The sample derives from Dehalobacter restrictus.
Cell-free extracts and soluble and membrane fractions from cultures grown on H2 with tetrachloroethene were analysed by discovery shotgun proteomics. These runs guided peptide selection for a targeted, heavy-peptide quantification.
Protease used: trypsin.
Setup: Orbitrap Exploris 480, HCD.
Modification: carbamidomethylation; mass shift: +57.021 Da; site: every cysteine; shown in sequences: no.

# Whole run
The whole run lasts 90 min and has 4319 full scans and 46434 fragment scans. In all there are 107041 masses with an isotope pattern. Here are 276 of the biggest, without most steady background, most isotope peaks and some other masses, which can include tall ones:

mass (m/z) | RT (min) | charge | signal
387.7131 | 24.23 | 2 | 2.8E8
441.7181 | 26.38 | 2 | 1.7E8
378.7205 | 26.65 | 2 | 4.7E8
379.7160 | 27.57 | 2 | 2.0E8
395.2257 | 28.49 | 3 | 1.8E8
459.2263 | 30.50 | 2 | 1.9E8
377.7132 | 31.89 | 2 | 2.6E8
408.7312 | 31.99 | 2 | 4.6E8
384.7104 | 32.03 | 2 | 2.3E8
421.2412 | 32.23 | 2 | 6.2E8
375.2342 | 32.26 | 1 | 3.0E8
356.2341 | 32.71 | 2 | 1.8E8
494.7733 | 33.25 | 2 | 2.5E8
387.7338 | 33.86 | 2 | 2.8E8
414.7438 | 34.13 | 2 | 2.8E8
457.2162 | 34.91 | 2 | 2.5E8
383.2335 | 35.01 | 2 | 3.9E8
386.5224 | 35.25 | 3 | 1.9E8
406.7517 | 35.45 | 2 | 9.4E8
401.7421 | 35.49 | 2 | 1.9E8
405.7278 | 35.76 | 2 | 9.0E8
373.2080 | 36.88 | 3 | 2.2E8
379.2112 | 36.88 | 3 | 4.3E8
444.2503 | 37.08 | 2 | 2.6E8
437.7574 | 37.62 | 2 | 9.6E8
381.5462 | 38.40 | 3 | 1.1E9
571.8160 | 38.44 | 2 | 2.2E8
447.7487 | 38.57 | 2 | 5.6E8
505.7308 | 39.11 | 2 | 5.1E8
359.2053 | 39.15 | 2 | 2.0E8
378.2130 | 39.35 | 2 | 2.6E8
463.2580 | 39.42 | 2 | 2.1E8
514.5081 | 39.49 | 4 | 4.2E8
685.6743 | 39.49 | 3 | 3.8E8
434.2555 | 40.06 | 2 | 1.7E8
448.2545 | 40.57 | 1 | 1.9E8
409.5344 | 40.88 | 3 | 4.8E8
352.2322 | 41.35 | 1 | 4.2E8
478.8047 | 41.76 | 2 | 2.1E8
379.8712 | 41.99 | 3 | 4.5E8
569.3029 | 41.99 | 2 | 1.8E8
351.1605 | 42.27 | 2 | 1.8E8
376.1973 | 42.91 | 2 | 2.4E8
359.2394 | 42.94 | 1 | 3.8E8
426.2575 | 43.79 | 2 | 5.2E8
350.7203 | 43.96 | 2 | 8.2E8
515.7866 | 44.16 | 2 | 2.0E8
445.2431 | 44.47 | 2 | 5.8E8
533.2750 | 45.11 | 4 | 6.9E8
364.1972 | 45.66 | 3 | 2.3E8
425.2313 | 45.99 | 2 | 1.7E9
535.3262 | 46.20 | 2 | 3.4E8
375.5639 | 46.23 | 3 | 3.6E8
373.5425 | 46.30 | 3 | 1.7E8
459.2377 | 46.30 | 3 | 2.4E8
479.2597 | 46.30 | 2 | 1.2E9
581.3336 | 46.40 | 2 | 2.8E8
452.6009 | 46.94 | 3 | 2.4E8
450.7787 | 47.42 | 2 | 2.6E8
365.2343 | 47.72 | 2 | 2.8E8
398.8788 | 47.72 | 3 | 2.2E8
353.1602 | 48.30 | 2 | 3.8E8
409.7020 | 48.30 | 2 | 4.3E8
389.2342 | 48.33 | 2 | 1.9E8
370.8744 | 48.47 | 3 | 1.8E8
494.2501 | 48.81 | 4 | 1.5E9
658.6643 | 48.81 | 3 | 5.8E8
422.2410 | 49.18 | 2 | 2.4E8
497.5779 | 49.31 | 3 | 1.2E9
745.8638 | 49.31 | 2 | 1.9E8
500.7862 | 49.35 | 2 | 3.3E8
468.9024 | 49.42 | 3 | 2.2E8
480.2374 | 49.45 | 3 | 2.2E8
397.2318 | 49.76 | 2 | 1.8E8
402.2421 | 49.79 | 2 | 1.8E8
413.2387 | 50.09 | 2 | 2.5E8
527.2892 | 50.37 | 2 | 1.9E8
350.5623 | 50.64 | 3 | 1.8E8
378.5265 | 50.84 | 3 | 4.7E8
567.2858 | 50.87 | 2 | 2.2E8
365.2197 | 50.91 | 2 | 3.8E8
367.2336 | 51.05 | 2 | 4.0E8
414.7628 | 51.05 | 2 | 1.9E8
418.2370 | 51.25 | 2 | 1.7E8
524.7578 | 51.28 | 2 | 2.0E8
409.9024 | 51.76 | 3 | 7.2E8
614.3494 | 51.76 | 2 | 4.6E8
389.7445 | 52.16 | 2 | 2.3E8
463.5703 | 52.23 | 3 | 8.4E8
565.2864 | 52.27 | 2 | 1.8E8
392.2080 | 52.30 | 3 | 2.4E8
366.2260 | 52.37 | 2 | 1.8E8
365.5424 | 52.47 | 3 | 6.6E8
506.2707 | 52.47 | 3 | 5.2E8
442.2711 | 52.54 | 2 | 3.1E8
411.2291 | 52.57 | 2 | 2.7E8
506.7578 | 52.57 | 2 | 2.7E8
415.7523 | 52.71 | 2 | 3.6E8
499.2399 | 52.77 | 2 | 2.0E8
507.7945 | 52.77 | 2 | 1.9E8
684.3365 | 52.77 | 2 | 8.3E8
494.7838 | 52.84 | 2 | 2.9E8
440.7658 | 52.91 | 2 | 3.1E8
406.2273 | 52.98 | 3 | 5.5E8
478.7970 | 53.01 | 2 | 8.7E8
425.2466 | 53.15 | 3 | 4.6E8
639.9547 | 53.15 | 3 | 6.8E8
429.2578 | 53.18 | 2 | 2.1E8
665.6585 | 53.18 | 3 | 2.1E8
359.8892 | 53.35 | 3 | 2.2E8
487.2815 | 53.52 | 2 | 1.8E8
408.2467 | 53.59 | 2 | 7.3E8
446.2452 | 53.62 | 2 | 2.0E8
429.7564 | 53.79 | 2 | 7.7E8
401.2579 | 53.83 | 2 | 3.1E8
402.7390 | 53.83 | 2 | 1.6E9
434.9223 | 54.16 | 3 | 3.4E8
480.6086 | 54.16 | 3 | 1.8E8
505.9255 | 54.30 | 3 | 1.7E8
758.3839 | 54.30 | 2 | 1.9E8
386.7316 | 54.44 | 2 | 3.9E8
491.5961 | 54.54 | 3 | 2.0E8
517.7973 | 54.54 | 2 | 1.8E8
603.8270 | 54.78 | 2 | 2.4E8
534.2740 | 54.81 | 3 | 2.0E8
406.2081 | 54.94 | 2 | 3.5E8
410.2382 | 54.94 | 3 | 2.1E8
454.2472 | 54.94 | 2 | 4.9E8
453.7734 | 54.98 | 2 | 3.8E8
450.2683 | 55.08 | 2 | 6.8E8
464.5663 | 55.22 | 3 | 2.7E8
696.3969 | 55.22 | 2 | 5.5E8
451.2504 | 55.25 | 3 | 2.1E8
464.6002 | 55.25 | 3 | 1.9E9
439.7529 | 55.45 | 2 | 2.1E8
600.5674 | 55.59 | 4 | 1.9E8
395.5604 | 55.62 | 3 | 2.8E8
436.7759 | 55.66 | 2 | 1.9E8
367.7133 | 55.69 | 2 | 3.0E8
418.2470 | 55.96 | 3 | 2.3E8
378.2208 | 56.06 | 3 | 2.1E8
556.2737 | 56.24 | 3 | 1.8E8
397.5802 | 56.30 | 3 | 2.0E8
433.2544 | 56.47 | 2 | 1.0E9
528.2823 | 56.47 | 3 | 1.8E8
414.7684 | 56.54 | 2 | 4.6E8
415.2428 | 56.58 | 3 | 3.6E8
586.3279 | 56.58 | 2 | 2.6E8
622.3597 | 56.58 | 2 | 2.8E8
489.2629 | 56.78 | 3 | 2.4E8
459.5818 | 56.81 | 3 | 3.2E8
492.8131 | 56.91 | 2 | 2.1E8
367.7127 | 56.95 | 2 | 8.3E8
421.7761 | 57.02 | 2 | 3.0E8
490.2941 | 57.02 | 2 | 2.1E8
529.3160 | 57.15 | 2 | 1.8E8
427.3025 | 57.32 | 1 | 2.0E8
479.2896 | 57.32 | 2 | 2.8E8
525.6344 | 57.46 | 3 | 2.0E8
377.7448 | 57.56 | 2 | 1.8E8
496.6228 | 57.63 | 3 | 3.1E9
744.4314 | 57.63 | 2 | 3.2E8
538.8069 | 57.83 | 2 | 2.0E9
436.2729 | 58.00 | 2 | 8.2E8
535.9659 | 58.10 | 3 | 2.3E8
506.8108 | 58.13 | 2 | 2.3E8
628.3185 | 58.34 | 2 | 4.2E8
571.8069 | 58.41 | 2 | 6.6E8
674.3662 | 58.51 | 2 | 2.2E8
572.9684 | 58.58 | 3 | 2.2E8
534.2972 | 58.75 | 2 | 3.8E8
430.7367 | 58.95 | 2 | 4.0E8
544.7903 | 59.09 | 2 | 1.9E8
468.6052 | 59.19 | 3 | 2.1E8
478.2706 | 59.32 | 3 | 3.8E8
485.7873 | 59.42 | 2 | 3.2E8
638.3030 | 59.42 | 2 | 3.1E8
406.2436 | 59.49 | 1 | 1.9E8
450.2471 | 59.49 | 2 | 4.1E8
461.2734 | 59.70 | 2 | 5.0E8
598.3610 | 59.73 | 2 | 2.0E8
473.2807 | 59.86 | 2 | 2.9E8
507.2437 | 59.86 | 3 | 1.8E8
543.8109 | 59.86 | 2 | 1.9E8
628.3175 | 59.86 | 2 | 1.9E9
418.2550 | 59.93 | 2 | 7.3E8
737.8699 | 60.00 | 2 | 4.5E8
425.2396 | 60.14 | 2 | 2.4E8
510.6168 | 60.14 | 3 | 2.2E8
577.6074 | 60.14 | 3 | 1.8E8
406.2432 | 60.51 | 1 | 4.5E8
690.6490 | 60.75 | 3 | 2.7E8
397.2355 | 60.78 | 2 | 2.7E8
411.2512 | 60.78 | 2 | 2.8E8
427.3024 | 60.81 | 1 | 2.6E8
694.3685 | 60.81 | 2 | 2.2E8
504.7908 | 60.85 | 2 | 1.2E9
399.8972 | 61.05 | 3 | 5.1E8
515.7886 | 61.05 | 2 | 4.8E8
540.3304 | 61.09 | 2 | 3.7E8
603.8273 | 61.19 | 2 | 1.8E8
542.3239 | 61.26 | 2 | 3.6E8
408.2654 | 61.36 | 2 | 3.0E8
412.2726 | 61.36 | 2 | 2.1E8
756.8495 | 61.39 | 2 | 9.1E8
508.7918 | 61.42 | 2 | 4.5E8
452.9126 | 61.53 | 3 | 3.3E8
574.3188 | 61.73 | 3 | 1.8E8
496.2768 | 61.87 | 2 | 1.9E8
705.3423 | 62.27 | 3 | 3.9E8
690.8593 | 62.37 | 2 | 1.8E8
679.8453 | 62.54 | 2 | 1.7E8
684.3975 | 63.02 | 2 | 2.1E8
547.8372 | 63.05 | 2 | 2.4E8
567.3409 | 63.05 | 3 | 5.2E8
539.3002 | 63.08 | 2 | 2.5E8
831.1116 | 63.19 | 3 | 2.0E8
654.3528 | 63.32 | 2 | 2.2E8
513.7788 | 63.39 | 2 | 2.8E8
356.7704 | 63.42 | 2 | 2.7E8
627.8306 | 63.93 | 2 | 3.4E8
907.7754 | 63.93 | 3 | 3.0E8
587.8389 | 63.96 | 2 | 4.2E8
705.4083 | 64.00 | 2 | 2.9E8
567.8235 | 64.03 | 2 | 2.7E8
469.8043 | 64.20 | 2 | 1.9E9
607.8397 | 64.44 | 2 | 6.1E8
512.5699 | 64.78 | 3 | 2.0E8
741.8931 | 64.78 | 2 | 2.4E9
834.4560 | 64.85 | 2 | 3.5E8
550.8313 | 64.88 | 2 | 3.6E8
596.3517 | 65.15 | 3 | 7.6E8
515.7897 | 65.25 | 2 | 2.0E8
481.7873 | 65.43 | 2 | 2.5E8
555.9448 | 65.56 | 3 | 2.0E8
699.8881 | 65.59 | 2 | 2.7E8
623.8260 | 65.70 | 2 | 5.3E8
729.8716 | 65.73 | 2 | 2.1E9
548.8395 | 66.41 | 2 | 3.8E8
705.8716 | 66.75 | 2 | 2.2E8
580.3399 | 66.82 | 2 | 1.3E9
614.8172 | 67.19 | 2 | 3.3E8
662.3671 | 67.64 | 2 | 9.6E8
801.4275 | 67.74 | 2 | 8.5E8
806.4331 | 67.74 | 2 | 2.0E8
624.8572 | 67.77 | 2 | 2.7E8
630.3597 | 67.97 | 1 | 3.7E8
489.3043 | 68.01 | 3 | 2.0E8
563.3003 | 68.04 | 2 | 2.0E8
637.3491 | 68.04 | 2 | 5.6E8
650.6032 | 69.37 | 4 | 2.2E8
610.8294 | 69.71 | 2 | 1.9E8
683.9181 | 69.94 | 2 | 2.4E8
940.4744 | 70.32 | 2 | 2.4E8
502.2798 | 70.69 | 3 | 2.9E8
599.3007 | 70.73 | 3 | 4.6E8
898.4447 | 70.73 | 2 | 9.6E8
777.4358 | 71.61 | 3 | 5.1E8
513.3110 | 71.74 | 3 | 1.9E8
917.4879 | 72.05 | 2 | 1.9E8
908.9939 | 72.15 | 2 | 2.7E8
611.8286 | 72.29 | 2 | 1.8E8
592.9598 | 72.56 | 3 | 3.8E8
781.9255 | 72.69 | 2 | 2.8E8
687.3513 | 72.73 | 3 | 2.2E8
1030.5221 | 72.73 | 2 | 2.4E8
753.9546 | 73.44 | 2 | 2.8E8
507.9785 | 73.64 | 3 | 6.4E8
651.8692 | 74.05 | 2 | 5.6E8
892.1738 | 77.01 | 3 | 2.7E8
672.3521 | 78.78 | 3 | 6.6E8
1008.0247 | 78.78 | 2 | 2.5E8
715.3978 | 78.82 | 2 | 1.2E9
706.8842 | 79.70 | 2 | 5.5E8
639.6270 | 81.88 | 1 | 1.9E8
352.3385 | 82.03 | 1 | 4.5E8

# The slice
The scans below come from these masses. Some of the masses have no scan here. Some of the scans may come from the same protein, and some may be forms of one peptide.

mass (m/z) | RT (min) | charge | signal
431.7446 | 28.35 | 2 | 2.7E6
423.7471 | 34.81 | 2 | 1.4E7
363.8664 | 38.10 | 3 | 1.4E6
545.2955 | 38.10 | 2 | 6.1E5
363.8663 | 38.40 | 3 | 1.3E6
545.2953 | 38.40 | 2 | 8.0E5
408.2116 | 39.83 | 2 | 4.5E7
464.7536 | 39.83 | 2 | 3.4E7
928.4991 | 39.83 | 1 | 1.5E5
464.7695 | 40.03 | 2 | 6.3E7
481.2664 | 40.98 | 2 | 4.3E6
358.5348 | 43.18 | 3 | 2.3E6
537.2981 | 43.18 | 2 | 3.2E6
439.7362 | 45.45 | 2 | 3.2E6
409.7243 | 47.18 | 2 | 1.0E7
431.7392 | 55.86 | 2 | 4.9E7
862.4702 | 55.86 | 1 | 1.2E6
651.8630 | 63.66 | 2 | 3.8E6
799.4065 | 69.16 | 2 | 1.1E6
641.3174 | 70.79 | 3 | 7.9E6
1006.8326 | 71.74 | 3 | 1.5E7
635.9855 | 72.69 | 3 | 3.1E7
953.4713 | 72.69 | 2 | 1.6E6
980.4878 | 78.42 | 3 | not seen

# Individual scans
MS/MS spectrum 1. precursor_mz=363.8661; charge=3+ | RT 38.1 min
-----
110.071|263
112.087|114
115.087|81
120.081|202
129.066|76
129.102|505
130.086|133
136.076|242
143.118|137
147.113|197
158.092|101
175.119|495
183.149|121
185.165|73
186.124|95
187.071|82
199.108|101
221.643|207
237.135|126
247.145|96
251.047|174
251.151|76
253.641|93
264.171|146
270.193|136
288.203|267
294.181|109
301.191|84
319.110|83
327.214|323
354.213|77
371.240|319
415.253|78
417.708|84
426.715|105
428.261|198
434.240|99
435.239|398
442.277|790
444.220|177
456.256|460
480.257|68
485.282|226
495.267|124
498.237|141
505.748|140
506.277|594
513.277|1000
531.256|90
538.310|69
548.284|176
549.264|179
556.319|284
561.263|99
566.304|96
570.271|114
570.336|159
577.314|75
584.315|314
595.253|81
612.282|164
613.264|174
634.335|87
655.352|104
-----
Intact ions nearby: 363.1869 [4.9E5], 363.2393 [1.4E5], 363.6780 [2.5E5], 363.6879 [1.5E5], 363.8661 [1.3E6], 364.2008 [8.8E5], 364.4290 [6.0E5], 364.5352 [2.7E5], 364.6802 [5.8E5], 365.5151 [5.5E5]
Marked peaks:
175.119,y1
288.203,y2
435.239,y3
506.277,y4
253.641,y4++
577.314,y5
634.335,y6
270.193,b2
327.214,b3
456.256,b4
513.277,b5
584.315,b6
655.352,b7
158.092,y1-NH3
371.240,y3-CH4SO
442.277,y4-CH4SO
221.643,y4-CH4SO++
570.336,y6-CH4SO
495.267,b5-H2O
566.304,b6-H2O
428.261,a4
485.282,a5
556.319,a6
112.087,imm. R-NH3
First choice: RIGEGAAM[Oxidation]IR
Probability correct: 99%
Source protein: Pyridoxal 5'-phosphate synthase subunit PdxS (pdxS, A0A857DED0)

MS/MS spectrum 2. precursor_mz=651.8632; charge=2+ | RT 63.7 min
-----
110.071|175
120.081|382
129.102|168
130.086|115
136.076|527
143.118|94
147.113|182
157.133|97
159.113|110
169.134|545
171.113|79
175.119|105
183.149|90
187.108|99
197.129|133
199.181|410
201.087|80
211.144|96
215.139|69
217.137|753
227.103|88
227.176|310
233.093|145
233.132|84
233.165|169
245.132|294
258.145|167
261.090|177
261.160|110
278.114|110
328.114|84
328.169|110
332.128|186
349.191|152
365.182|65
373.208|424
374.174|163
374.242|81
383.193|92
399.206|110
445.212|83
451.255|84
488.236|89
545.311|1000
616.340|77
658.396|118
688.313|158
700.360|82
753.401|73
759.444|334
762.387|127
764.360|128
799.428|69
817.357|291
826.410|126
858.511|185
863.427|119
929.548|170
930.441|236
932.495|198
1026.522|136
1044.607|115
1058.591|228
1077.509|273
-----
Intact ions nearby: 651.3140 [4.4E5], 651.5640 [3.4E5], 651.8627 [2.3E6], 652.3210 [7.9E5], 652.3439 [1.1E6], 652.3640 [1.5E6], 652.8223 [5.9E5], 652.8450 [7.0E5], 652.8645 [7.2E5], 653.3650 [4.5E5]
Marked peaks:
147.113,y1
349.191,y3
545.311,y5
658.396,y6
759.444,y7
858.511,y8
929.548,y9
1058.591,y10
245.132,b2
374.174,b3
445.212,b4
129.102,y1-H2O
130.086,y1-NH3
217.137,a2
328.169,int(PVM)
332.128,int(MEA)
399.206,int(PVMA)
First choice: IMEAVTIPVMAK
Probability correct: 99%
Source protein: Pyridoxal 5'-phosphate synthase subunit PdxS (pdxS, A0A857DED0)

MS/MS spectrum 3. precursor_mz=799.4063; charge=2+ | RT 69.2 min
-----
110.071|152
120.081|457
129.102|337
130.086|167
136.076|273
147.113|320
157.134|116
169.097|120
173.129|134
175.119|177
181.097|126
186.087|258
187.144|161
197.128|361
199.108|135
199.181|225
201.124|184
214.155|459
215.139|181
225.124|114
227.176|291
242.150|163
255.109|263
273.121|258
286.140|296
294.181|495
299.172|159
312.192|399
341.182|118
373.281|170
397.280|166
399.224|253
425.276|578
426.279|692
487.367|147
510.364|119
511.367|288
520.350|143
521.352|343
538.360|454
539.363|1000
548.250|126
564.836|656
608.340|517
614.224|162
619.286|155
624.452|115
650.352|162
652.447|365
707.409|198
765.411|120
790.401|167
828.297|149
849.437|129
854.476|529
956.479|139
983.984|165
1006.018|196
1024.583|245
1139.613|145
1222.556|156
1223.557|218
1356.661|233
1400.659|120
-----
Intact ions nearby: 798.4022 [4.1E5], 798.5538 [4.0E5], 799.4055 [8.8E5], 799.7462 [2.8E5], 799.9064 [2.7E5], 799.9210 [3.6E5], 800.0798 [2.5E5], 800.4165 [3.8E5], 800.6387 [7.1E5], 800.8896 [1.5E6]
Marked peaks:
147.113,y1
294.181,y2
608.340,y6
707.409,y7
854.476,y8
1024.583,y10
1139.613,y11
1356.661,y13
242.150,b2
299.172,b3
129.102,y1-H2O
130.086,y1-NH3
225.124,b2-NH3
614.224,b6-NH3
214.155,a2
790.401,prec-H2O++
286.140,int(DGI)
120.081,imm. F
First choice: QLGCDGIFVGSGIFK
Probability correct: 99%
Source protein: Pyridoxal 5'-phosphate synthase subunit PdxS (pdxS, A0A857DED0)

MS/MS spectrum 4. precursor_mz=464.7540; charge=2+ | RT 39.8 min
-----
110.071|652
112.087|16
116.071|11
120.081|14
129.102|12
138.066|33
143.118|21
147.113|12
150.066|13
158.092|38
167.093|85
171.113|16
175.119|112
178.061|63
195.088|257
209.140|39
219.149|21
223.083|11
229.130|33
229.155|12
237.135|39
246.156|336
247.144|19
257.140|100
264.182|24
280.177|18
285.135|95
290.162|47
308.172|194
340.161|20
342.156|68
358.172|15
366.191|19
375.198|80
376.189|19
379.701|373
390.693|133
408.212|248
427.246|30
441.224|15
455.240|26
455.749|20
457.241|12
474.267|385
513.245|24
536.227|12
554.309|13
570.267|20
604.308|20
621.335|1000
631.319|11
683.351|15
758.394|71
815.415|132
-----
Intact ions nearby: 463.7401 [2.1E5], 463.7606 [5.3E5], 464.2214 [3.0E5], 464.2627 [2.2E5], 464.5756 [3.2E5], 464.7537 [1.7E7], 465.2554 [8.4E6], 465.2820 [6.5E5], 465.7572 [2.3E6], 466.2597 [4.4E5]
Marked peaks:
175.119,y1
246.156,y2
375.198,y3
474.267,y4
621.335,y5
758.394,y6
379.701,y6++
815.415,y7
408.212,y7++
171.113,b2
308.172,b3
455.240,b4
554.309,b5
683.351,b6
158.092,y1-NH3
229.130,y2-NH3
358.172,y3-NH3
457.241,y4-NH3
604.308,y5-NH3
290.162,b3-H2O
143.118,a2
280.177,a3
427.246,a4
455.749,prec-H2O++
167.093,int(GH-CO)
195.088,int(GH)
219.149,int(FV-CO)
247.144,int(FV)
257.140,int(HF-CO)
285.135,int(HF)
342.156,int(GHF)
376.189,int(FVE)
441.224,int(GHFV)
513.245,int(HFVE)
110.071,imm. H
112.087,imm. R-NH3
120.081,imm. F
First choice: IGHFVEAR
Probability correct: 99%
Source protein: Pyridoxal 5'-phosphate synthase subunit PdxS (pdxS, A0A857DED0)

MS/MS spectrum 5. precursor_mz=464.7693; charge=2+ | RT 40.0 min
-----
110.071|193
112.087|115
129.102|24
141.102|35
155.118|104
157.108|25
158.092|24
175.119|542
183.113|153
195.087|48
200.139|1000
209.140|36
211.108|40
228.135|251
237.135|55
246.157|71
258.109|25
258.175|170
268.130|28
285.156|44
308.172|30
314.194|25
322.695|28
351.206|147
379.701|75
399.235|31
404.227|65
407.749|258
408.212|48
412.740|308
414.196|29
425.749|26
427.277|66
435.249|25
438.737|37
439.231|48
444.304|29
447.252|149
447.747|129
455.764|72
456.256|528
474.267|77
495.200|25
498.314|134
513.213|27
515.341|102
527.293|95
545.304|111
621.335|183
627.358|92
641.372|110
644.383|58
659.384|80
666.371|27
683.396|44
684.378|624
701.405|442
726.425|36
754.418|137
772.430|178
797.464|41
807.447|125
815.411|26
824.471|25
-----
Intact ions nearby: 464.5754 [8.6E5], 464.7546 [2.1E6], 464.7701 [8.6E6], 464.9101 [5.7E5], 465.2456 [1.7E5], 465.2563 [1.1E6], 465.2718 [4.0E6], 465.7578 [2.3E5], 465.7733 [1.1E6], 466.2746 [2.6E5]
Marked peaks:
175.119,y1
444.304,y3
515.341,y4
258.175,y4++
644.383,y5
322.695,y5++
701.405,y6
351.206,y6++
407.749,y7++
228.135,b2
285.156,b3
414.196,b4
754.418,b7
157.108,y1-H2O
158.092,y1-NH3
314.194,y2-NH3
427.277,y3-NH3
498.314,y4-NH3
627.358,y5-NH3
683.396,y6-H2O
684.378,y6-NH3
797.464,y7-NH3
399.235,y7-NH3++
211.108,b2-NH3
268.130,b3-NH3
200.139,a2
726.425,a7
455.764,prec-H2O++
456.256,prec-NH3++
258.109,int(GEA)
112.087,imm. R-NH3
First choice: NLGEALRR
Probability correct: 99%
Source protein: Pyridoxal 5'-phosphate synthase subunit PdxS (pdxS, A0A857DED0)
Probably mixed in: IGHFVEAR (2+), giving y2 246.157, b3 308.172, y4 474.267, y5 621.335, y7 815.411

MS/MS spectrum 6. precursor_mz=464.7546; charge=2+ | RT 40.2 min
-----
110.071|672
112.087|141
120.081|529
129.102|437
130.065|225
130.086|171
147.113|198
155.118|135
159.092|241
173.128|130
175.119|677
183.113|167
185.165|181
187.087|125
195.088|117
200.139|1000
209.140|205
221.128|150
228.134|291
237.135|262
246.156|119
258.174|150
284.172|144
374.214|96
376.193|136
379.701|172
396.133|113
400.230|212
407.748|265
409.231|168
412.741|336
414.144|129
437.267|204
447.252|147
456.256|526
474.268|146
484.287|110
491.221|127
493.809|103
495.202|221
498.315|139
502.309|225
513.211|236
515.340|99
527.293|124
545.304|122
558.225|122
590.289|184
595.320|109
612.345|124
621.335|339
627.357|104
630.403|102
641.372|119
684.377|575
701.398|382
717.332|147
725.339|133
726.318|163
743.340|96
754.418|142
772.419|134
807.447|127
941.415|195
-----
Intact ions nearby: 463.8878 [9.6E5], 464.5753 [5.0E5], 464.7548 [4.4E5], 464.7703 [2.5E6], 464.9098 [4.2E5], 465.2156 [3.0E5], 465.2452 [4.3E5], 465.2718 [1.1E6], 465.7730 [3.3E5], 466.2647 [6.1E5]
Same precursor as scan 4 and at about the same time. Shared peaks include that scan's y1, y2, y4, y5 and y6++.
Marked peaks:
175.119,y1
246.156,y2
474.268,y4
621.335,y5
379.701,y6++
456.256,y4-H2O
110.071,imm. H
112.087,imm. R-NH3
120.081,imm. F
First choice: IGHFVEAR
Probability correct: 98%
Source protein: Pyridoxal 5'-phosphate synthase subunit PdxS (pdxS, A0A857DED0)
Probably mixed in: EHM[Oxidation]VPAVQSLHK (3+), giving y1 147.113, y2 284.172, b3 414.144, y4 484.287, b4 513.211, y5 612.345

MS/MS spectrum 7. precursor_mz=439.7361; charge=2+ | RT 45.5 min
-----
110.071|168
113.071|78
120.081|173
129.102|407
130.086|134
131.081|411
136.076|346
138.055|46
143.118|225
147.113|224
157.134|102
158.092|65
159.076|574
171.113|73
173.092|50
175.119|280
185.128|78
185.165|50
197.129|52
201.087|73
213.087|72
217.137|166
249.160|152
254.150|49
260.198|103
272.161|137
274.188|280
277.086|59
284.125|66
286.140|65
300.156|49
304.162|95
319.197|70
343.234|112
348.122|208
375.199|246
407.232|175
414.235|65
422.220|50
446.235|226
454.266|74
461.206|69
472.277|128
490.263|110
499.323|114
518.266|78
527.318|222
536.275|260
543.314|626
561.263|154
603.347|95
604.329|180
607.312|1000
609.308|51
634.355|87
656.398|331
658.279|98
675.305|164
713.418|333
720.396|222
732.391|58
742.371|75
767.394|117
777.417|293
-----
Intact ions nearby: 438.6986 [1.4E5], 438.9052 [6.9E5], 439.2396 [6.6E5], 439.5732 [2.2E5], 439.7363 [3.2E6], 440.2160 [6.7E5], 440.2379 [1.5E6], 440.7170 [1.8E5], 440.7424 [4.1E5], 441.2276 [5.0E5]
Marked peaks:
147.113,y1
260.198,y2
407.232,y3
536.275,y4
607.312,y5
304.162,y5++
720.396,y6
777.417,y7
159.076,b2
272.161,b3
129.102,y1-H2O
130.086,y1-NH3
343.234,y3-CH4SO
472.277,y4-CH4SO
518.266,y4-H2O
543.314,y5-CH4SO
656.398,y6-CH4SO
713.418,y7-CH4SO
254.150,b3-H2O
131.081,a2
348.122,int(AEM[Oxidation])
461.206,int(LAEM[Oxidation])
First choice: TGLAEM[Oxidation]LK
Probability correct: 99%
Source protein: Pyridoxal 5'-phosphate synthase subunit PdxS (pdxS, A0A857DED0)

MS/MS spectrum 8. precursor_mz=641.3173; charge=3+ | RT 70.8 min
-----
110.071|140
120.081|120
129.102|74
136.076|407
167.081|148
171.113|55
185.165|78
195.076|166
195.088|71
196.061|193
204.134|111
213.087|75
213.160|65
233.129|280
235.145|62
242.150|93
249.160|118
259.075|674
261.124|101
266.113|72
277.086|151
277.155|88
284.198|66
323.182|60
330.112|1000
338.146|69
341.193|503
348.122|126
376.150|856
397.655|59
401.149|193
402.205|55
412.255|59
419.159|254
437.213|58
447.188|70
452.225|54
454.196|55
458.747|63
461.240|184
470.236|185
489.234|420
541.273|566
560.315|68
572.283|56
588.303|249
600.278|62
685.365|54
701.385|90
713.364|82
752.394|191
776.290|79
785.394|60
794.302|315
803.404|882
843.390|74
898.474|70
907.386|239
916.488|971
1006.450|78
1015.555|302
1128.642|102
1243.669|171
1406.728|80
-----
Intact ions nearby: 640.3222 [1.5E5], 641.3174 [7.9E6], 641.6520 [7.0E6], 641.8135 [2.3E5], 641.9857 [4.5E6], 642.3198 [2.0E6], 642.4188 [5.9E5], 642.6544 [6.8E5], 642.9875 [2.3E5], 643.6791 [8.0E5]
Marked peaks:
204.134,y2
341.193,y3
470.236,y4
541.273,y5
803.404,y7
402.205,y7++
916.488,y8
458.747,y8++
1015.555,y9
1128.642,y10
1243.669,y11
1406.728,y12
752.394,y13++
277.086,b2
348.122,b3
419.159,b4
794.302,b7
907.386,b8
1006.450,b9
129.102,y1-H2O
323.182,y3-H2O
452.225,y4-H2O
785.394,y7-H2O
898.474,y8-H2O
213.087,b2-CH4SO
259.075,b2-H2O
330.112,b3-H2O
401.149,b4-H2O
776.290,b7-H2O
843.390,b8-CH4SO
171.113,int(VA)
185.165,int(LV-CO)
195.088,int(HG)
213.160,int(LV)
233.129,int(PY-CO)
249.160,int(LY-CO)
261.124,int(PY)
277.155,int(LY)
338.146,int(AEH)
376.150,int(PYD)
437.213,int(VAEH)
447.188,int(APYD)
489.234,int(PYDL)
588.303,int(PYDLV)
701.385,int(PYDLVL)
110.071,imm. H
136.076,imm. Y
First choice: EM[Oxidation]AAPYDLVLYVAEHGK
Probability correct: 99%
Source protein: Pyridoxal 5'-phosphate synthase subunit PdxS (pdxS, A0A857DED0)

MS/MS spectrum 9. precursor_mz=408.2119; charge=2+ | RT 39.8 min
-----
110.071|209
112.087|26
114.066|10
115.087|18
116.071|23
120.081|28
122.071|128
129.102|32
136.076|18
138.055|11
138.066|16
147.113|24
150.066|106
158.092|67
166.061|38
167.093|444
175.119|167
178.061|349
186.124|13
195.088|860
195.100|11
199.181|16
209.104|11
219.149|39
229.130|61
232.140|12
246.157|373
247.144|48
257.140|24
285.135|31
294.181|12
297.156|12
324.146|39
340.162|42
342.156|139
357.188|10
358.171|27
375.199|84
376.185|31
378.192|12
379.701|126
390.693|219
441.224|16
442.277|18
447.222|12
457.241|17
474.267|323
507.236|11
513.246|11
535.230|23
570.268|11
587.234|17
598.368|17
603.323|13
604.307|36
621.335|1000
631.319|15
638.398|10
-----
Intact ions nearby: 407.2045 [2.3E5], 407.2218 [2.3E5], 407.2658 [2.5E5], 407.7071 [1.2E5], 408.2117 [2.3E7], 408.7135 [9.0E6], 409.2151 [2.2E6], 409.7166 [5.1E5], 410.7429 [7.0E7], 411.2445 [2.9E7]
Relative to scan 4, this peptide measures about 113.08 Da lighter. The two peak together, so the shorter may have broken off the longer in the ion source. The peaks in common include scan 4's y1, y2, y3, y4, y5 and y6++. Moved by the same mass: scan 4's b3 to 195.088 (b2 here), b4 to 342.156 (b3 here), b5 to 441.224 (b4 here), b6 to 570.268 (b5 here).
Marked peaks:
175.119,y1
246.157,y2
375.199,y3
474.267,y4
621.335,y5
379.701,y6++
195.088,b2
342.156,b3
441.224,b4
570.268,b5
158.092,y1-NH3
229.130,y2-NH3
357.188,y3-H2O
358.171,y3-NH3
457.241,y4-NH3
603.323,y5-H2O
604.307,y5-NH3
324.146,b3-H2O
167.093,a2
219.149,int(FV-CO)
247.144,int(FV)
257.140,int(HF-CO)
285.135,int(HF)
376.185,int(FVE)
447.222,int(FVEA)
513.246,int(HFVE)
110.071,imm. H
112.087,imm. R-NH3
120.081,imm. F
First choice: GHFVEAR
Probability correct: 99%
Source protein: Pyridoxal 5'-phosphate synthase subunit PdxS (pdxS, A0A857DED0)

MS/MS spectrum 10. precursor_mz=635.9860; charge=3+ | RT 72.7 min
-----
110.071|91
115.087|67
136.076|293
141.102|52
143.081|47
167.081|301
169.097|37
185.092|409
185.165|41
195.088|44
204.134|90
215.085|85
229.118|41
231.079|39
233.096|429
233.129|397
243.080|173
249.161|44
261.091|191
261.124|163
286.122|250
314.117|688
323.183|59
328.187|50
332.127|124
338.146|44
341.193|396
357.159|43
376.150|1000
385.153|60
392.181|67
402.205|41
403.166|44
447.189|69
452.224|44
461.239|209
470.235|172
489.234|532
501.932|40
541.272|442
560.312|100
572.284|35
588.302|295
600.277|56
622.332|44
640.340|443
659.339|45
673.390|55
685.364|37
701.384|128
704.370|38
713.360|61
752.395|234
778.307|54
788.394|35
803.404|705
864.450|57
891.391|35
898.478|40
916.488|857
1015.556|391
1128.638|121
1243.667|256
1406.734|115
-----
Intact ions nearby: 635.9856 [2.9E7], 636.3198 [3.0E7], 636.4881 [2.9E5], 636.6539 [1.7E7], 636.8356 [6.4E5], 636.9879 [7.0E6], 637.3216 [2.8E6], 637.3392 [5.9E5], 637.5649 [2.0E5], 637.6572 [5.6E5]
Relative to scan 8, this peptide measures about 15.99 Da lighter. Shared peaks include that scan's y7, y7++, y8, y9, y10, y11, y12 and y13++. Moved by the same mass: scan 8's b2 to 261.091, b3 to 332.127, b4 to 403.166, b7 to 778.307, b8 to 891.391.
Marked peaks:
204.134,y2
341.193,y3
470.235,y4
541.272,y5
640.340,y6
803.404,y7
402.205,y7++
916.488,y8
1015.556,y9
1128.638,y10
1243.667,y11
622.332,y11++
1406.734,y12
752.395,y13++
261.091,b2
332.127,b3
403.166,b4
778.307,b7
891.391,b8
323.183,y3-H2O
452.224,y4-H2O
898.478,y8-H2O
243.080,b2-H2O
314.117,b3-H2O
385.153,b4-H2O
233.096,a2
115.087,int(AA-CO)
141.102,int(AP-CO)
143.081,int(AA)
169.097,int(AP)
195.088,int(HG)
229.118,int(DL)
233.129,int(PY-CO)
261.124,int(PY)
328.187,int(DLV)
338.146,int(AEH)
376.150,int(PYD)
392.181,int(YDL)
447.189,int(APYD)
489.234,int(PYDL)
588.302,int(PYDLV)
701.384,int(PYDLVL)
110.071,imm. H
136.076,imm. Y
First choice: EMAAPYDLVLYVAEHGK
Probability correct: 99%
Source protein: Pyridoxal 5'-phosphate synthase subunit PdxS (pdxS, A0A857DED0)

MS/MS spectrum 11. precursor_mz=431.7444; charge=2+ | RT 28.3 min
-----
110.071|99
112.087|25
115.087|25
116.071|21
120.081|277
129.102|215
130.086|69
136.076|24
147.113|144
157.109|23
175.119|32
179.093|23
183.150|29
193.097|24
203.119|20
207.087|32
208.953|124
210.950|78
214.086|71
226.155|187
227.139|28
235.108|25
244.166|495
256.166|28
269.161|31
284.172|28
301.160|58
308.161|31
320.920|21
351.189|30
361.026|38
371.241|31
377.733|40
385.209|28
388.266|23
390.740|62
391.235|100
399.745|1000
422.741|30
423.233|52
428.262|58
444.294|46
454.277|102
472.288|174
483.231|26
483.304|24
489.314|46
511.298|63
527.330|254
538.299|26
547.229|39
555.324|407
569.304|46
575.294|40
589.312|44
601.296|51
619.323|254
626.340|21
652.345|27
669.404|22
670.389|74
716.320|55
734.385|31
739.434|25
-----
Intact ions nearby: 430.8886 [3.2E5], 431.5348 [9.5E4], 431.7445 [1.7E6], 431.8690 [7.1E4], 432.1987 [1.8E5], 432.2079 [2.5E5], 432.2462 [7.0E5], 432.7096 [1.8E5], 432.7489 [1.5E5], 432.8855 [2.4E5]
Marked peaks:
147.113,y1
244.166,y2
371.241,b3
472.288,b4
619.323,b5
129.102,y1-H2O
130.086,y1-NH3
226.155,y2-H2O
227.139,y2-NH3
454.277,b4-H2O
555.324,b5-CH4SO
301.160,b5-H2O++
444.294,a4
399.745,prec-CH4SO++
422.741,prec-H2O++
423.233,prec-NH3++
112.087,imm. R-NH3
First choice: RLTTM[Oxidation]PK
Probability correct: 99%
Source protein: Pyridoxal 5'-phosphate synthase subunit PdxS (pdxS, A0A857DED0)

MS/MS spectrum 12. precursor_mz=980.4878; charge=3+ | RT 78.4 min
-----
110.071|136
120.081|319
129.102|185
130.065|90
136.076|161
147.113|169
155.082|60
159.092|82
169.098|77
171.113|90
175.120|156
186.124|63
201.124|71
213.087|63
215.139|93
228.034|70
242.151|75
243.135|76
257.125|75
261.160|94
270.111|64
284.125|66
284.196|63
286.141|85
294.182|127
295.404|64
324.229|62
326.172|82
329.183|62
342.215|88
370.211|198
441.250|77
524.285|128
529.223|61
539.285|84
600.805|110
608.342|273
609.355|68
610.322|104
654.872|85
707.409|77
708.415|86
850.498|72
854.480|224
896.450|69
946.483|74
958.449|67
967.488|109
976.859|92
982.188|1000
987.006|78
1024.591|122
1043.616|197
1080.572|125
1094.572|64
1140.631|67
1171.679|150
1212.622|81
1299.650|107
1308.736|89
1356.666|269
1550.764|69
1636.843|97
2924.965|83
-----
Against scan 3, the neutral mass is about 1341.64 Da heavier. Shared peaks include that scan's y1, y2, y6, y7, y8, y10 and y13.
Marked peaks:
147.113,y1
294.182,y2
608.342,y6
707.409,y7
854.480,y8
1024.591,y10
1299.650,y12
1356.666,y13
257.125,b4
370.211,b5
441.250,b6
896.450,b11
967.488,b12
1080.572,b13
129.102,y1-H2O
524.285,b7-H2O
342.215,a5
242.151,int(GIA)
284.125,int(PAD)
286.141,int(DGI)
539.285,int(PADAAL)
120.081,imm. F
First choice: AAGGIATPADAALMMQLGCDGIFVGSGIFK
Probability correct: 90%
Source protein: Pyridoxal 5'-phosphate synthase subunit PdxS (pdxS, A0A857DED0)

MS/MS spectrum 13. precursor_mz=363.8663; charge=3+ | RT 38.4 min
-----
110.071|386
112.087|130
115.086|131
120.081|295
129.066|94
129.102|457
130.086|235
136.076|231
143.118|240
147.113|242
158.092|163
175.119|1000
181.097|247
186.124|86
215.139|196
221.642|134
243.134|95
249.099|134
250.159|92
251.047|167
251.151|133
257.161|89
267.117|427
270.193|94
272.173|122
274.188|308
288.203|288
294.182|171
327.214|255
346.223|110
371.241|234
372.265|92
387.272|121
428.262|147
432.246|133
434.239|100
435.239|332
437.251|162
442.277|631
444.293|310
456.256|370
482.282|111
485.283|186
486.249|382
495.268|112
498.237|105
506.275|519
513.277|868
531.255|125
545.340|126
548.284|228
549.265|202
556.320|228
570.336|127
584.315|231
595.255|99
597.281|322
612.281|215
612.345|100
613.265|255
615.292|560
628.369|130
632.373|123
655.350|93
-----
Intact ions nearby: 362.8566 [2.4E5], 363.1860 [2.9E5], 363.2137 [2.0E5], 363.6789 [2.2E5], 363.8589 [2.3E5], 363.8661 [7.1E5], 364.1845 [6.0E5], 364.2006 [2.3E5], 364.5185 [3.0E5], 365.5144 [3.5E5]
The same precursor as scan 1 and at about the same time. Recurring here: that scan's b4, b5, b6, b7, y1, y2, y3 and y4.
Marked peaks:
175.119,y1
288.203,y2
435.239,y3
506.275,y4
270.193,b2
327.214,b3
456.256,b4
513.277,b5
584.315,b6
655.350,b7
158.092,y1-NH3
371.241,y3-CH4SO
442.277,y4-CH4SO
570.336,y6-CH4SO
495.268,b5-H2O
428.262,a4
485.283,a5
556.320,a6
112.087,imm. R-NH3
First choice: RIGEGAAM[Oxidation]IR
Probability correct: 99%
Source protein: Pyridoxal 5'-phosphate synthase subunit PdxS (pdxS, A0A857DED0)

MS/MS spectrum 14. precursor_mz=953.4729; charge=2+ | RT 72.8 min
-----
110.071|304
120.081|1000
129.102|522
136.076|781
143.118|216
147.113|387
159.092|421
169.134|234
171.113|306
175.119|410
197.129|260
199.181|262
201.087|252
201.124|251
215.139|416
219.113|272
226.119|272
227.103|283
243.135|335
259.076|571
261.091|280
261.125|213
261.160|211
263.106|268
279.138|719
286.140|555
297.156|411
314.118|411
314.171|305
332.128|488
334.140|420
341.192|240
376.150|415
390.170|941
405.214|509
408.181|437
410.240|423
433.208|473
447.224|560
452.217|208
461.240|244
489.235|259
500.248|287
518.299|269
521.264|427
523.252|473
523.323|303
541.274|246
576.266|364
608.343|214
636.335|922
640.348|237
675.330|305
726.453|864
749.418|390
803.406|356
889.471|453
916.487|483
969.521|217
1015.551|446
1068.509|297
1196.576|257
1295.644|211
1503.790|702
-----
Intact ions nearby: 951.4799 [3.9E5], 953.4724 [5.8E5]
Same neutral mass as scan 10, in a different charge state and at about the same time. Shared peaks include scan 10's b2, b3, y3, y5, y6, y7, y8 and y9.
Marked peaks:
147.113,y1
341.192,y3
541.274,y5
640.348,y6
803.406,y7
916.487,y8
1015.551,y9
1503.790,y13
261.091,b2
332.128,b3
129.102,y1-H2O
314.118,b3-H2O
376.150,int(PYD)
489.235,int(PYDL)
110.071,imm. H
136.076,imm. Y
First choice: EMAAPYDLVLYVAEHGK
Probability correct: 99%
Source protein: Pyridoxal 5'-phosphate synthase subunit PdxS (pdxS, A0A857DED0)

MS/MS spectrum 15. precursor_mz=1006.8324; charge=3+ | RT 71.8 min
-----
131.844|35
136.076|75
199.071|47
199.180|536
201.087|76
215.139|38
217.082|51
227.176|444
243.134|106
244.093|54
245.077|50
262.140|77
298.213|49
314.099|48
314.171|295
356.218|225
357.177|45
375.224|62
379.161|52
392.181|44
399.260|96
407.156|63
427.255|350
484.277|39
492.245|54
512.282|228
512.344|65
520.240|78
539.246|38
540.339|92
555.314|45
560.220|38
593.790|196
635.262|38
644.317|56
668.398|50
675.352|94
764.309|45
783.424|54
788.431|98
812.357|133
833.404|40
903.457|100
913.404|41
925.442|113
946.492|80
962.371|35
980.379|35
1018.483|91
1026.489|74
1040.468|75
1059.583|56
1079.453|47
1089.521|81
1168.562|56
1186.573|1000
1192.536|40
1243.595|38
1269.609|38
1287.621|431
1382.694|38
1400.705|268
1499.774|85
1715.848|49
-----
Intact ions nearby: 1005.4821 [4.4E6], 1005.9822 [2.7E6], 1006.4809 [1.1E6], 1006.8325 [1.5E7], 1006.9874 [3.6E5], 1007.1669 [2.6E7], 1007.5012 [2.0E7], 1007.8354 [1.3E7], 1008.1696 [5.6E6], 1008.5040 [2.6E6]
Marked peaks:
262.140,y2
375.224,y3
512.282,y4
675.352,y5
788.431,y6
903.457,y7
1018.483,y8
1089.521,y9
1186.573,y10
593.790,y10++
1287.621,y11
644.317,y11++
1400.705,y12
1499.774,y13
1715.848,y15
227.176,b2
356.218,b3
427.255,b4
540.339,b5
668.398,b7
783.424,b8
946.492,b9
1168.562,y10-H2O
1269.609,y11-H2O
1382.694,y12-H2O
199.180,a2
399.260,a4
512.344,a5
199.071,int(ES-H2O)
201.087,int(EA)
215.139,int(LT)
217.082,int(ES)
243.134,int(LE)
244.093,int(GAD)
245.077,int(DE)
314.171,int(LEA)
357.177,int(LGAD)
392.181,int(DYI)
407.156,int(GADY)
136.076,imm. Y
First choice: ILEALGADYIDESEVLTPADDLYHIDK
Probability correct: 99%
Source protein: Pyridoxal 5'-phosphate synthase subunit PdxS (pdxS, A0A857DED0)

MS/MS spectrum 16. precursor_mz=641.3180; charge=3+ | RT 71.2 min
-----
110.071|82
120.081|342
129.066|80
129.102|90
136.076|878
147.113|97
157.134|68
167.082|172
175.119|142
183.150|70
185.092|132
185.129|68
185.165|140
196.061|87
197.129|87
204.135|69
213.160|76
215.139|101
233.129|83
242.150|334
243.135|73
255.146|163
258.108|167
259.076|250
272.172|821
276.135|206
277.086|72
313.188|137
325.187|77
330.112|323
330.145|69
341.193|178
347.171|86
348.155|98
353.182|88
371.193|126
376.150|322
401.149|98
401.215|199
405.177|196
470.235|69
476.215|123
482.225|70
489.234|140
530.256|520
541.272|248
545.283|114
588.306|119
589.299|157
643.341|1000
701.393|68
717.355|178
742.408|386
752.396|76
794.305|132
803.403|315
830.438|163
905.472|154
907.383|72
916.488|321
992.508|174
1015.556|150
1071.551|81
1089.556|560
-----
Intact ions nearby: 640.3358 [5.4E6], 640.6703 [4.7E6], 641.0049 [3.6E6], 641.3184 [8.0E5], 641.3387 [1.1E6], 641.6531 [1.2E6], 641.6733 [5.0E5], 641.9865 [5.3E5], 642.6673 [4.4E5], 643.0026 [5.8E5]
The same precursor as scan 8 and at about the same time. The peaks in common include that scan's y2, y3, y4, y5, y7, y8, y9 and y13++.
Marked peaks:
147.113,y1
204.135,y2
341.193,y3
470.235,y4
541.272,y5
803.403,y7
916.488,y8
1015.556,y9
752.396,y13++
277.086,b2
794.305,b7
907.383,b8
129.102,y1-H2O
259.076,b2-H2O
330.112,b3-H2O
401.149,b4-H2O
376.150,int(PYD)
489.234,int(PYDL)
588.306,int(PYDLV)
110.071,imm. H
136.076,imm. Y
First choice: EM[Oxidation]AAPYDLVLYVAEHGK
Probability correct: 99%
Source protein: Pyridoxal 5'-phosphate synthase subunit PdxS (pdxS, A0A857DED0)

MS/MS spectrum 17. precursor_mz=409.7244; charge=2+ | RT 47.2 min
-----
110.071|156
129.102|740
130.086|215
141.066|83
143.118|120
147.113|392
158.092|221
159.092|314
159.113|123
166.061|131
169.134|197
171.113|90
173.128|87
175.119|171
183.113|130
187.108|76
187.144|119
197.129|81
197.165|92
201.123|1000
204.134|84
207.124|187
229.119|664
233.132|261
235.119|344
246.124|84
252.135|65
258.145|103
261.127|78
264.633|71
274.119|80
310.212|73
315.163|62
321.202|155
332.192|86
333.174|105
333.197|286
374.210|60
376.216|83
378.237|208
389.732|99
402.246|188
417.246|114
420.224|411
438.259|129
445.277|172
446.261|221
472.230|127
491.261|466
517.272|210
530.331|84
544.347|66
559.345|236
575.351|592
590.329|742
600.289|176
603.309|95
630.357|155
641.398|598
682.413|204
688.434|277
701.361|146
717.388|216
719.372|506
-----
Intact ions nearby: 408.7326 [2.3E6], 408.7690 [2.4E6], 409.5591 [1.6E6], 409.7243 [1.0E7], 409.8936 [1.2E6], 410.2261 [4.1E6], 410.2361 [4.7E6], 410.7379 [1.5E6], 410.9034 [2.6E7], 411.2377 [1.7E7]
Marked peaks:
147.113,y1
420.224,y3
491.261,y4
590.329,y5
719.372,y6
229.119,b2
129.102,y1-H2O
130.086,y1-NH3
701.361,y6-H2O
201.123,a2
258.145,int(VAS)
159.092,imm. W
First choice: VEVASWK
Probability correct: 98%
Source protein: Pyridoxal 5'-phosphate synthase subunit PdxS (pdxS, A0A857DED0)

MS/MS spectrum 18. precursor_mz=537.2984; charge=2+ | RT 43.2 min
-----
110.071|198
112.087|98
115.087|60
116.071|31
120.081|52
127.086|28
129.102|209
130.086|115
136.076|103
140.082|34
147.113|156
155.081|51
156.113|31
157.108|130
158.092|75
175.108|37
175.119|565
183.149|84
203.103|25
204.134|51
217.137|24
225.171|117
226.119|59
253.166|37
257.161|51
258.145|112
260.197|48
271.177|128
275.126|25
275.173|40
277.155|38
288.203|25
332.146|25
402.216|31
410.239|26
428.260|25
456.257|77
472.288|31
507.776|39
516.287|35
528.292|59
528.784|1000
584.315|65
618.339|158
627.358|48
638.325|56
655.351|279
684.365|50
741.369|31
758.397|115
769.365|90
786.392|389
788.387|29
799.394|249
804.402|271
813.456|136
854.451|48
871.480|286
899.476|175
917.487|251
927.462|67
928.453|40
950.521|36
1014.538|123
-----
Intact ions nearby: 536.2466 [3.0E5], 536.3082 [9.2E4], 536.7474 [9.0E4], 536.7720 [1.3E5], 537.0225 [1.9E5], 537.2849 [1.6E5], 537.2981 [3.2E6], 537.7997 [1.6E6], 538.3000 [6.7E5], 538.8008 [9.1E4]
Against scan 1, this peptide measures about 15.99 Da lighter. Shared peaks include that scan's b4, b6, b7, y1 and y2. Shifted by that mass: that scan's y6 to 618.339.
Marked peaks:
175.119,y1
288.203,y2
618.339,y6
804.402,y8
917.487,y9
456.257,b4
584.315,b6
655.351,b7
786.392,b8
899.476,b9
157.108,y1-H2O
158.092,y1-NH3
271.177,y2-NH3
402.216,y3-NH3
253.166,b2-NH3
638.325,b7-NH3
769.365,b8-NH3
428.260,a4
627.358,a7
758.397,a8
871.480,a9
528.292,prec-H2O++
528.784,prec-NH3++
112.087,imm. R-NH3
First choice: RIGEGAAMIR
Probability correct: 99%
Source protein: Pyridoxal 5'-phosphate synthase subunit PdxS (pdxS, A0A857DED0)

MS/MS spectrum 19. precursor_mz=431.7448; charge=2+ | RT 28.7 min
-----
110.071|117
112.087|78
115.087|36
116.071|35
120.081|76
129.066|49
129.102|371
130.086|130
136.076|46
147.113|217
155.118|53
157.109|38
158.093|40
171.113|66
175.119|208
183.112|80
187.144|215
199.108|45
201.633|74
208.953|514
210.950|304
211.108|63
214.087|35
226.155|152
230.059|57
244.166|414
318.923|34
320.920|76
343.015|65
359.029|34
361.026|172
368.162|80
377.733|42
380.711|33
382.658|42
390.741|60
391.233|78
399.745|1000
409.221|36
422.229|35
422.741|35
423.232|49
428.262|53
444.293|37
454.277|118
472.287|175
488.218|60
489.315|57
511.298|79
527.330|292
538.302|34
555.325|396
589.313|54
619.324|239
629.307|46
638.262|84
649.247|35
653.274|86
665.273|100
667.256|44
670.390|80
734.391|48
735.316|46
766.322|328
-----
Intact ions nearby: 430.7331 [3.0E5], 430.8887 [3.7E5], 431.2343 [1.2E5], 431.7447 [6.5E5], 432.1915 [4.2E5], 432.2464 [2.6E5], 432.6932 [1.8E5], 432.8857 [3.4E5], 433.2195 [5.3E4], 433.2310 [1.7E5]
The same precursor as scan 11 and at about the same time. Recurring here: that scan's b4, b5, y1 and y2.
Marked peaks:
147.113,y1
244.166,y2
472.287,b4
619.324,b5
129.102,y1-H2O
130.086,y1-NH3
226.155,y2-H2O
454.277,b4-H2O
555.325,b5-CH4SO
444.293,a4
399.745,prec-CH4SO++
422.741,prec-H2O++
423.232,prec-NH3++
112.087,imm. R-NH3
First choice: RLTTM[Oxidation]PK
Probability correct: 98%
Source protein: Pyridoxal 5'-phosphate synthase subunit PdxS (pdxS, A0A857DED0)

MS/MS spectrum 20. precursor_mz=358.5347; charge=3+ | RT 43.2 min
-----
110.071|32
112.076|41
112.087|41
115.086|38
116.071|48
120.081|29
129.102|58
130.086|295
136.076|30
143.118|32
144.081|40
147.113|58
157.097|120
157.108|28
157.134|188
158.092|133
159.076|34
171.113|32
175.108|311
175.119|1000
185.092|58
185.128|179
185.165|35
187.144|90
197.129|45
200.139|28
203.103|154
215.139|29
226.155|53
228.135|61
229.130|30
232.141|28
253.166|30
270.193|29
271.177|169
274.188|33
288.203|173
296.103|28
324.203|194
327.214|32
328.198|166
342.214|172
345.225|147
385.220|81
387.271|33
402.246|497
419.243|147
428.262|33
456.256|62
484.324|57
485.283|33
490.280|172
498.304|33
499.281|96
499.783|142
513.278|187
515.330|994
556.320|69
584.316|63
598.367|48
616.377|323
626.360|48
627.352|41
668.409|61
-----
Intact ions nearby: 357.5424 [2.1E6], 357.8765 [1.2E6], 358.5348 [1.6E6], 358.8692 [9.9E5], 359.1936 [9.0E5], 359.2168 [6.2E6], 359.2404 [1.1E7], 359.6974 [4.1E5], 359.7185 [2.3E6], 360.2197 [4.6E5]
The same neutral mass as scan 18, at another charge and at about the same time. Shared peaks include that scan's b4, b6, y1 and y2.
Marked peaks:
175.119,y1
288.203,y2
419.243,y3
490.280,y4
270.193,b2
327.214,b3
456.256,b4
513.278,b5
584.316,b6
157.108,y1-H2O
158.092,y1-NH3
271.177,y2-NH3
253.166,b2-NH3
428.262,a4
485.283,a5
556.320,a6
112.087,imm. R-NH3
First choice: RIGEGAAMIR
Probability correct: 99%
Source protein: Pyridoxal 5'-phosphate synthase subunit PdxS (pdxS, A0A857DED0)

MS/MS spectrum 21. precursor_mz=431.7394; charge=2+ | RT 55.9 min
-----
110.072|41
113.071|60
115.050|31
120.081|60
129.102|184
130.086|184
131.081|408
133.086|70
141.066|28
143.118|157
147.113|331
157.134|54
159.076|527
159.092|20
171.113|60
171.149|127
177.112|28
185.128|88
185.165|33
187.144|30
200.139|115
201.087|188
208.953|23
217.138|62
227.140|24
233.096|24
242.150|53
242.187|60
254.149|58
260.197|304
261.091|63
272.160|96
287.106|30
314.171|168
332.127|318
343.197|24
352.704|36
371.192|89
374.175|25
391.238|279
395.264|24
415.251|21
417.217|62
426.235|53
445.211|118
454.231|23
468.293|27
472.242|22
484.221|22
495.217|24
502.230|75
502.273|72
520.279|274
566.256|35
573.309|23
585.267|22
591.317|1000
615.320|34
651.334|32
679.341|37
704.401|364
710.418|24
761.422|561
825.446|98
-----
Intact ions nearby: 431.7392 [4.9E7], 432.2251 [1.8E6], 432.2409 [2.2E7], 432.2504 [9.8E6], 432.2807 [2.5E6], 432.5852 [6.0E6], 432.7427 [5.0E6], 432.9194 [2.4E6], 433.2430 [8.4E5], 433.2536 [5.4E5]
Against scan 7, the neutral mass is about 15.99 Da lighter. Recurring here: scan 7's b2, b3, y1 and y2. Moved by the same mass: scan 7's y3 to 391.238, y4 to 520.279, y5 to 591.317, y6 to 704.401, y7 to 761.422.
Marked peaks:
147.113,y1
260.197,y2
391.238,y3
520.279,y4
591.317,y5
704.401,y6
352.704,y6++
761.422,y7
159.076,b2
272.160,b3
343.197,b4
472.242,b5
129.102,y1-H2O
130.086,y1-NH3
242.187,y2-H2O
502.273,y4-H2O
573.309,y5-H2O
141.066,b2-H2O
254.149,b3-H2O
454.231,b5-H2O
585.267,b6-H2O
131.081,a2
143.118,int(GL-CO)
157.134,int(LA-CO)
171.113,int(GL)
185.128,int(LA)
201.087,int(AE)
233.096,int(EM-CO)
242.150,int(GLA)
261.091,int(EM)
314.171,int(LAE)
332.127,int(AEM)
371.192,int(GLAE)
374.175,int(EML)
445.211,int(LAEM)
First choice: TGLAEMLK
Probability correct: 99%
Source protein: Pyridoxal 5'-phosphate synthase subunit PdxS (pdxS, A0A857DED0)

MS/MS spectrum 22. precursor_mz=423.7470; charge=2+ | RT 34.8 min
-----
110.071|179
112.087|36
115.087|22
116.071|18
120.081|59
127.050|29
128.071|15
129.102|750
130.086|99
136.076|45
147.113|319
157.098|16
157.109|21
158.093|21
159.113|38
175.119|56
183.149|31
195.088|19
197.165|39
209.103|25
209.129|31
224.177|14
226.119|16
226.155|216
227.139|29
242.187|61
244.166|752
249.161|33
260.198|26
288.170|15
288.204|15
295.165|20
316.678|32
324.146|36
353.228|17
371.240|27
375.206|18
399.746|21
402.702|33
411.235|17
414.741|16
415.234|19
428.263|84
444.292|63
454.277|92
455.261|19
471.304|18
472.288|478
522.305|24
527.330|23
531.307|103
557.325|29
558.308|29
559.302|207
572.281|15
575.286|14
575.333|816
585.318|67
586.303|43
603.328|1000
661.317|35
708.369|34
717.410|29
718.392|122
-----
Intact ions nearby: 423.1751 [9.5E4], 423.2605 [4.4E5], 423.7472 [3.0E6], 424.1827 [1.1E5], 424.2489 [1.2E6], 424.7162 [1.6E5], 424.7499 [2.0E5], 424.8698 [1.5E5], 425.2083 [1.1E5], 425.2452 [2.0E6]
Relative to scan 11, the neutral mass is about 15.99 Da lighter. The peaks in common include that scan's b3, b4, y1 and y2. Moved by the same mass: that scan's b5 to 603.328.
Marked peaks:
147.113,y1
244.166,y2
375.206,y3
371.240,b3
472.288,b4
603.328,b5
129.102,y1-H2O
130.086,y1-NH3
226.155,y2-H2O
227.139,y2-NH3
353.228,b3-H2O
454.277,b4-H2O
455.261,b4-NH3
585.318,b5-H2O
586.303,b5-NH3
444.292,a4
575.333,a5
414.741,prec-H2O++
415.234,prec-NH3++
112.087,imm. R-NH3
First choice: RLTTMPK
Probability correct: 98%
Source protein: Pyridoxal 5'-phosphate synthase subunit PdxS (pdxS, A0A857DED0)

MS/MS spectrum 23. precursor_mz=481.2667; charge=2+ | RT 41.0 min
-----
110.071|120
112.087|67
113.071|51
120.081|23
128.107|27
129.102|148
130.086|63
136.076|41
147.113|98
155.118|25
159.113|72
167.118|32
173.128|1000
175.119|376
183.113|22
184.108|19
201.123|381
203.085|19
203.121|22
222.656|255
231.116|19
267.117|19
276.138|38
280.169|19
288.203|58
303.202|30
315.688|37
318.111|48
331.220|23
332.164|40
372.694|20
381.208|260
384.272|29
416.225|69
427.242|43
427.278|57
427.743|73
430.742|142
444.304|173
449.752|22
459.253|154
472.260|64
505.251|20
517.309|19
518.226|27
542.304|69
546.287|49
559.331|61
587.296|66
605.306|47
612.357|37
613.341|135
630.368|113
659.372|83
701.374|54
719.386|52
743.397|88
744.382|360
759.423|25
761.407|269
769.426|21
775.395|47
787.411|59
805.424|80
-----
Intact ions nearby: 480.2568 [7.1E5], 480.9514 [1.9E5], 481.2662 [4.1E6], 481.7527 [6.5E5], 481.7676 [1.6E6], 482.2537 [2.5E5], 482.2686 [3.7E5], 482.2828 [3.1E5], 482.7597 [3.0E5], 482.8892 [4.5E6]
Marked peaks:
175.119,y1
331.220,y2
444.304,y3
559.331,y4
280.169,y4++
630.368,y5
315.688,y5++
761.407,y6
381.208,y6++
430.742,y7++
201.123,b2
332.164,b3
518.226,b5
787.411,b7
427.278,y3-NH3
542.304,y4-NH3
612.357,y5-H2O
613.341,y5-NH3
743.397,y6-H2O
744.382,y6-NH3
372.694,y6-NH3++
183.113,b2-H2O
173.128,a2
472.260,prec-H2O++
203.085,int(MA)
203.121,int(VM-CO)
231.116,int(VM)
318.111,int(MAD)
112.087,imm. R-NH3
First choice: TVMADIRR
Probability correct: 99%
Source protein: Pyridoxal 5'-phosphate synthase subunit PdxS (pdxS, A0A857DED0)

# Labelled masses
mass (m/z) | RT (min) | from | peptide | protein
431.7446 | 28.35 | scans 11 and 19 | RLTTM[Oxidation]PK | pdxS
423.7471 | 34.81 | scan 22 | RLTTMPK | pdxS
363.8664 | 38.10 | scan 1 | RIGEGAAM[Oxidation]IR | pdxS
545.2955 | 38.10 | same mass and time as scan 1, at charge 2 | RIGEGAAM[Oxidation]IR | pdxS
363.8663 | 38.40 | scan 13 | RIGEGAAM[Oxidation]IR | pdxS
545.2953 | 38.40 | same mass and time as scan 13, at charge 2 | RIGEGAAM[Oxidation]IR | pdxS
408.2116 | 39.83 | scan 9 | GHFVEAR | pdxS
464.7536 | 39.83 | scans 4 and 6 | IGHFVEAR | pdxS
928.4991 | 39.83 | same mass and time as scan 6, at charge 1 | IGHFVEAR | pdxS
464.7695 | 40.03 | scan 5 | NLGEALRR | pdxS
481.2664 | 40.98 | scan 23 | TVMADIRR | pdxS
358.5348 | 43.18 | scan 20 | RIGEGAAMIR | pdxS
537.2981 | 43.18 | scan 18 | RIGEGAAMIR | pdxS
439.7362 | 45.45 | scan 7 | TGLAEM[Oxidation]LK | pdxS
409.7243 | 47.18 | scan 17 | VEVASWK | pdxS
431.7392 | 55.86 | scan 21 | TGLAEMLK | pdxS
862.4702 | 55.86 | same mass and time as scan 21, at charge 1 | TGLAEMLK | pdxS
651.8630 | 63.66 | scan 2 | IMEAVTIPVMAK | pdxS
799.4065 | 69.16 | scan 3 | QLGCDGIFVGSGIFK | pdxS
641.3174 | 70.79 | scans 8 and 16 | EM[Oxidation]AAPYDLVLYVAEHGK | pdxS
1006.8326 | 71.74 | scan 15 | ILEALGADYIDESEVLTPADDLYHIDK | pdxS
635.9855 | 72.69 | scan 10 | EMAAPYDLVLYVAEHGK | pdxS
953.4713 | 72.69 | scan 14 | EMAAPYDLVLYVAEHGK | pdxS
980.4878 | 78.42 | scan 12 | AAGGIATPADAALMMQLGCDGIFVGSGIFK | pdxS

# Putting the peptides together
- Scans 1, 2, 3, 4, 5, 6, 7, 8, 9, 10, 11, 12, 13, 14, 15, 16, 17, 18, 19, 20, 21, 22 and 23: 13 peptides of Pyridoxal 5'-phosphate synthase subunit PdxS (pdxS, A0A857DED0). These scans cover residues 2-8, 11-18, 70-81, 84-118, 131-147, 166-179, 188-204 and 211-240 of its 294 residues.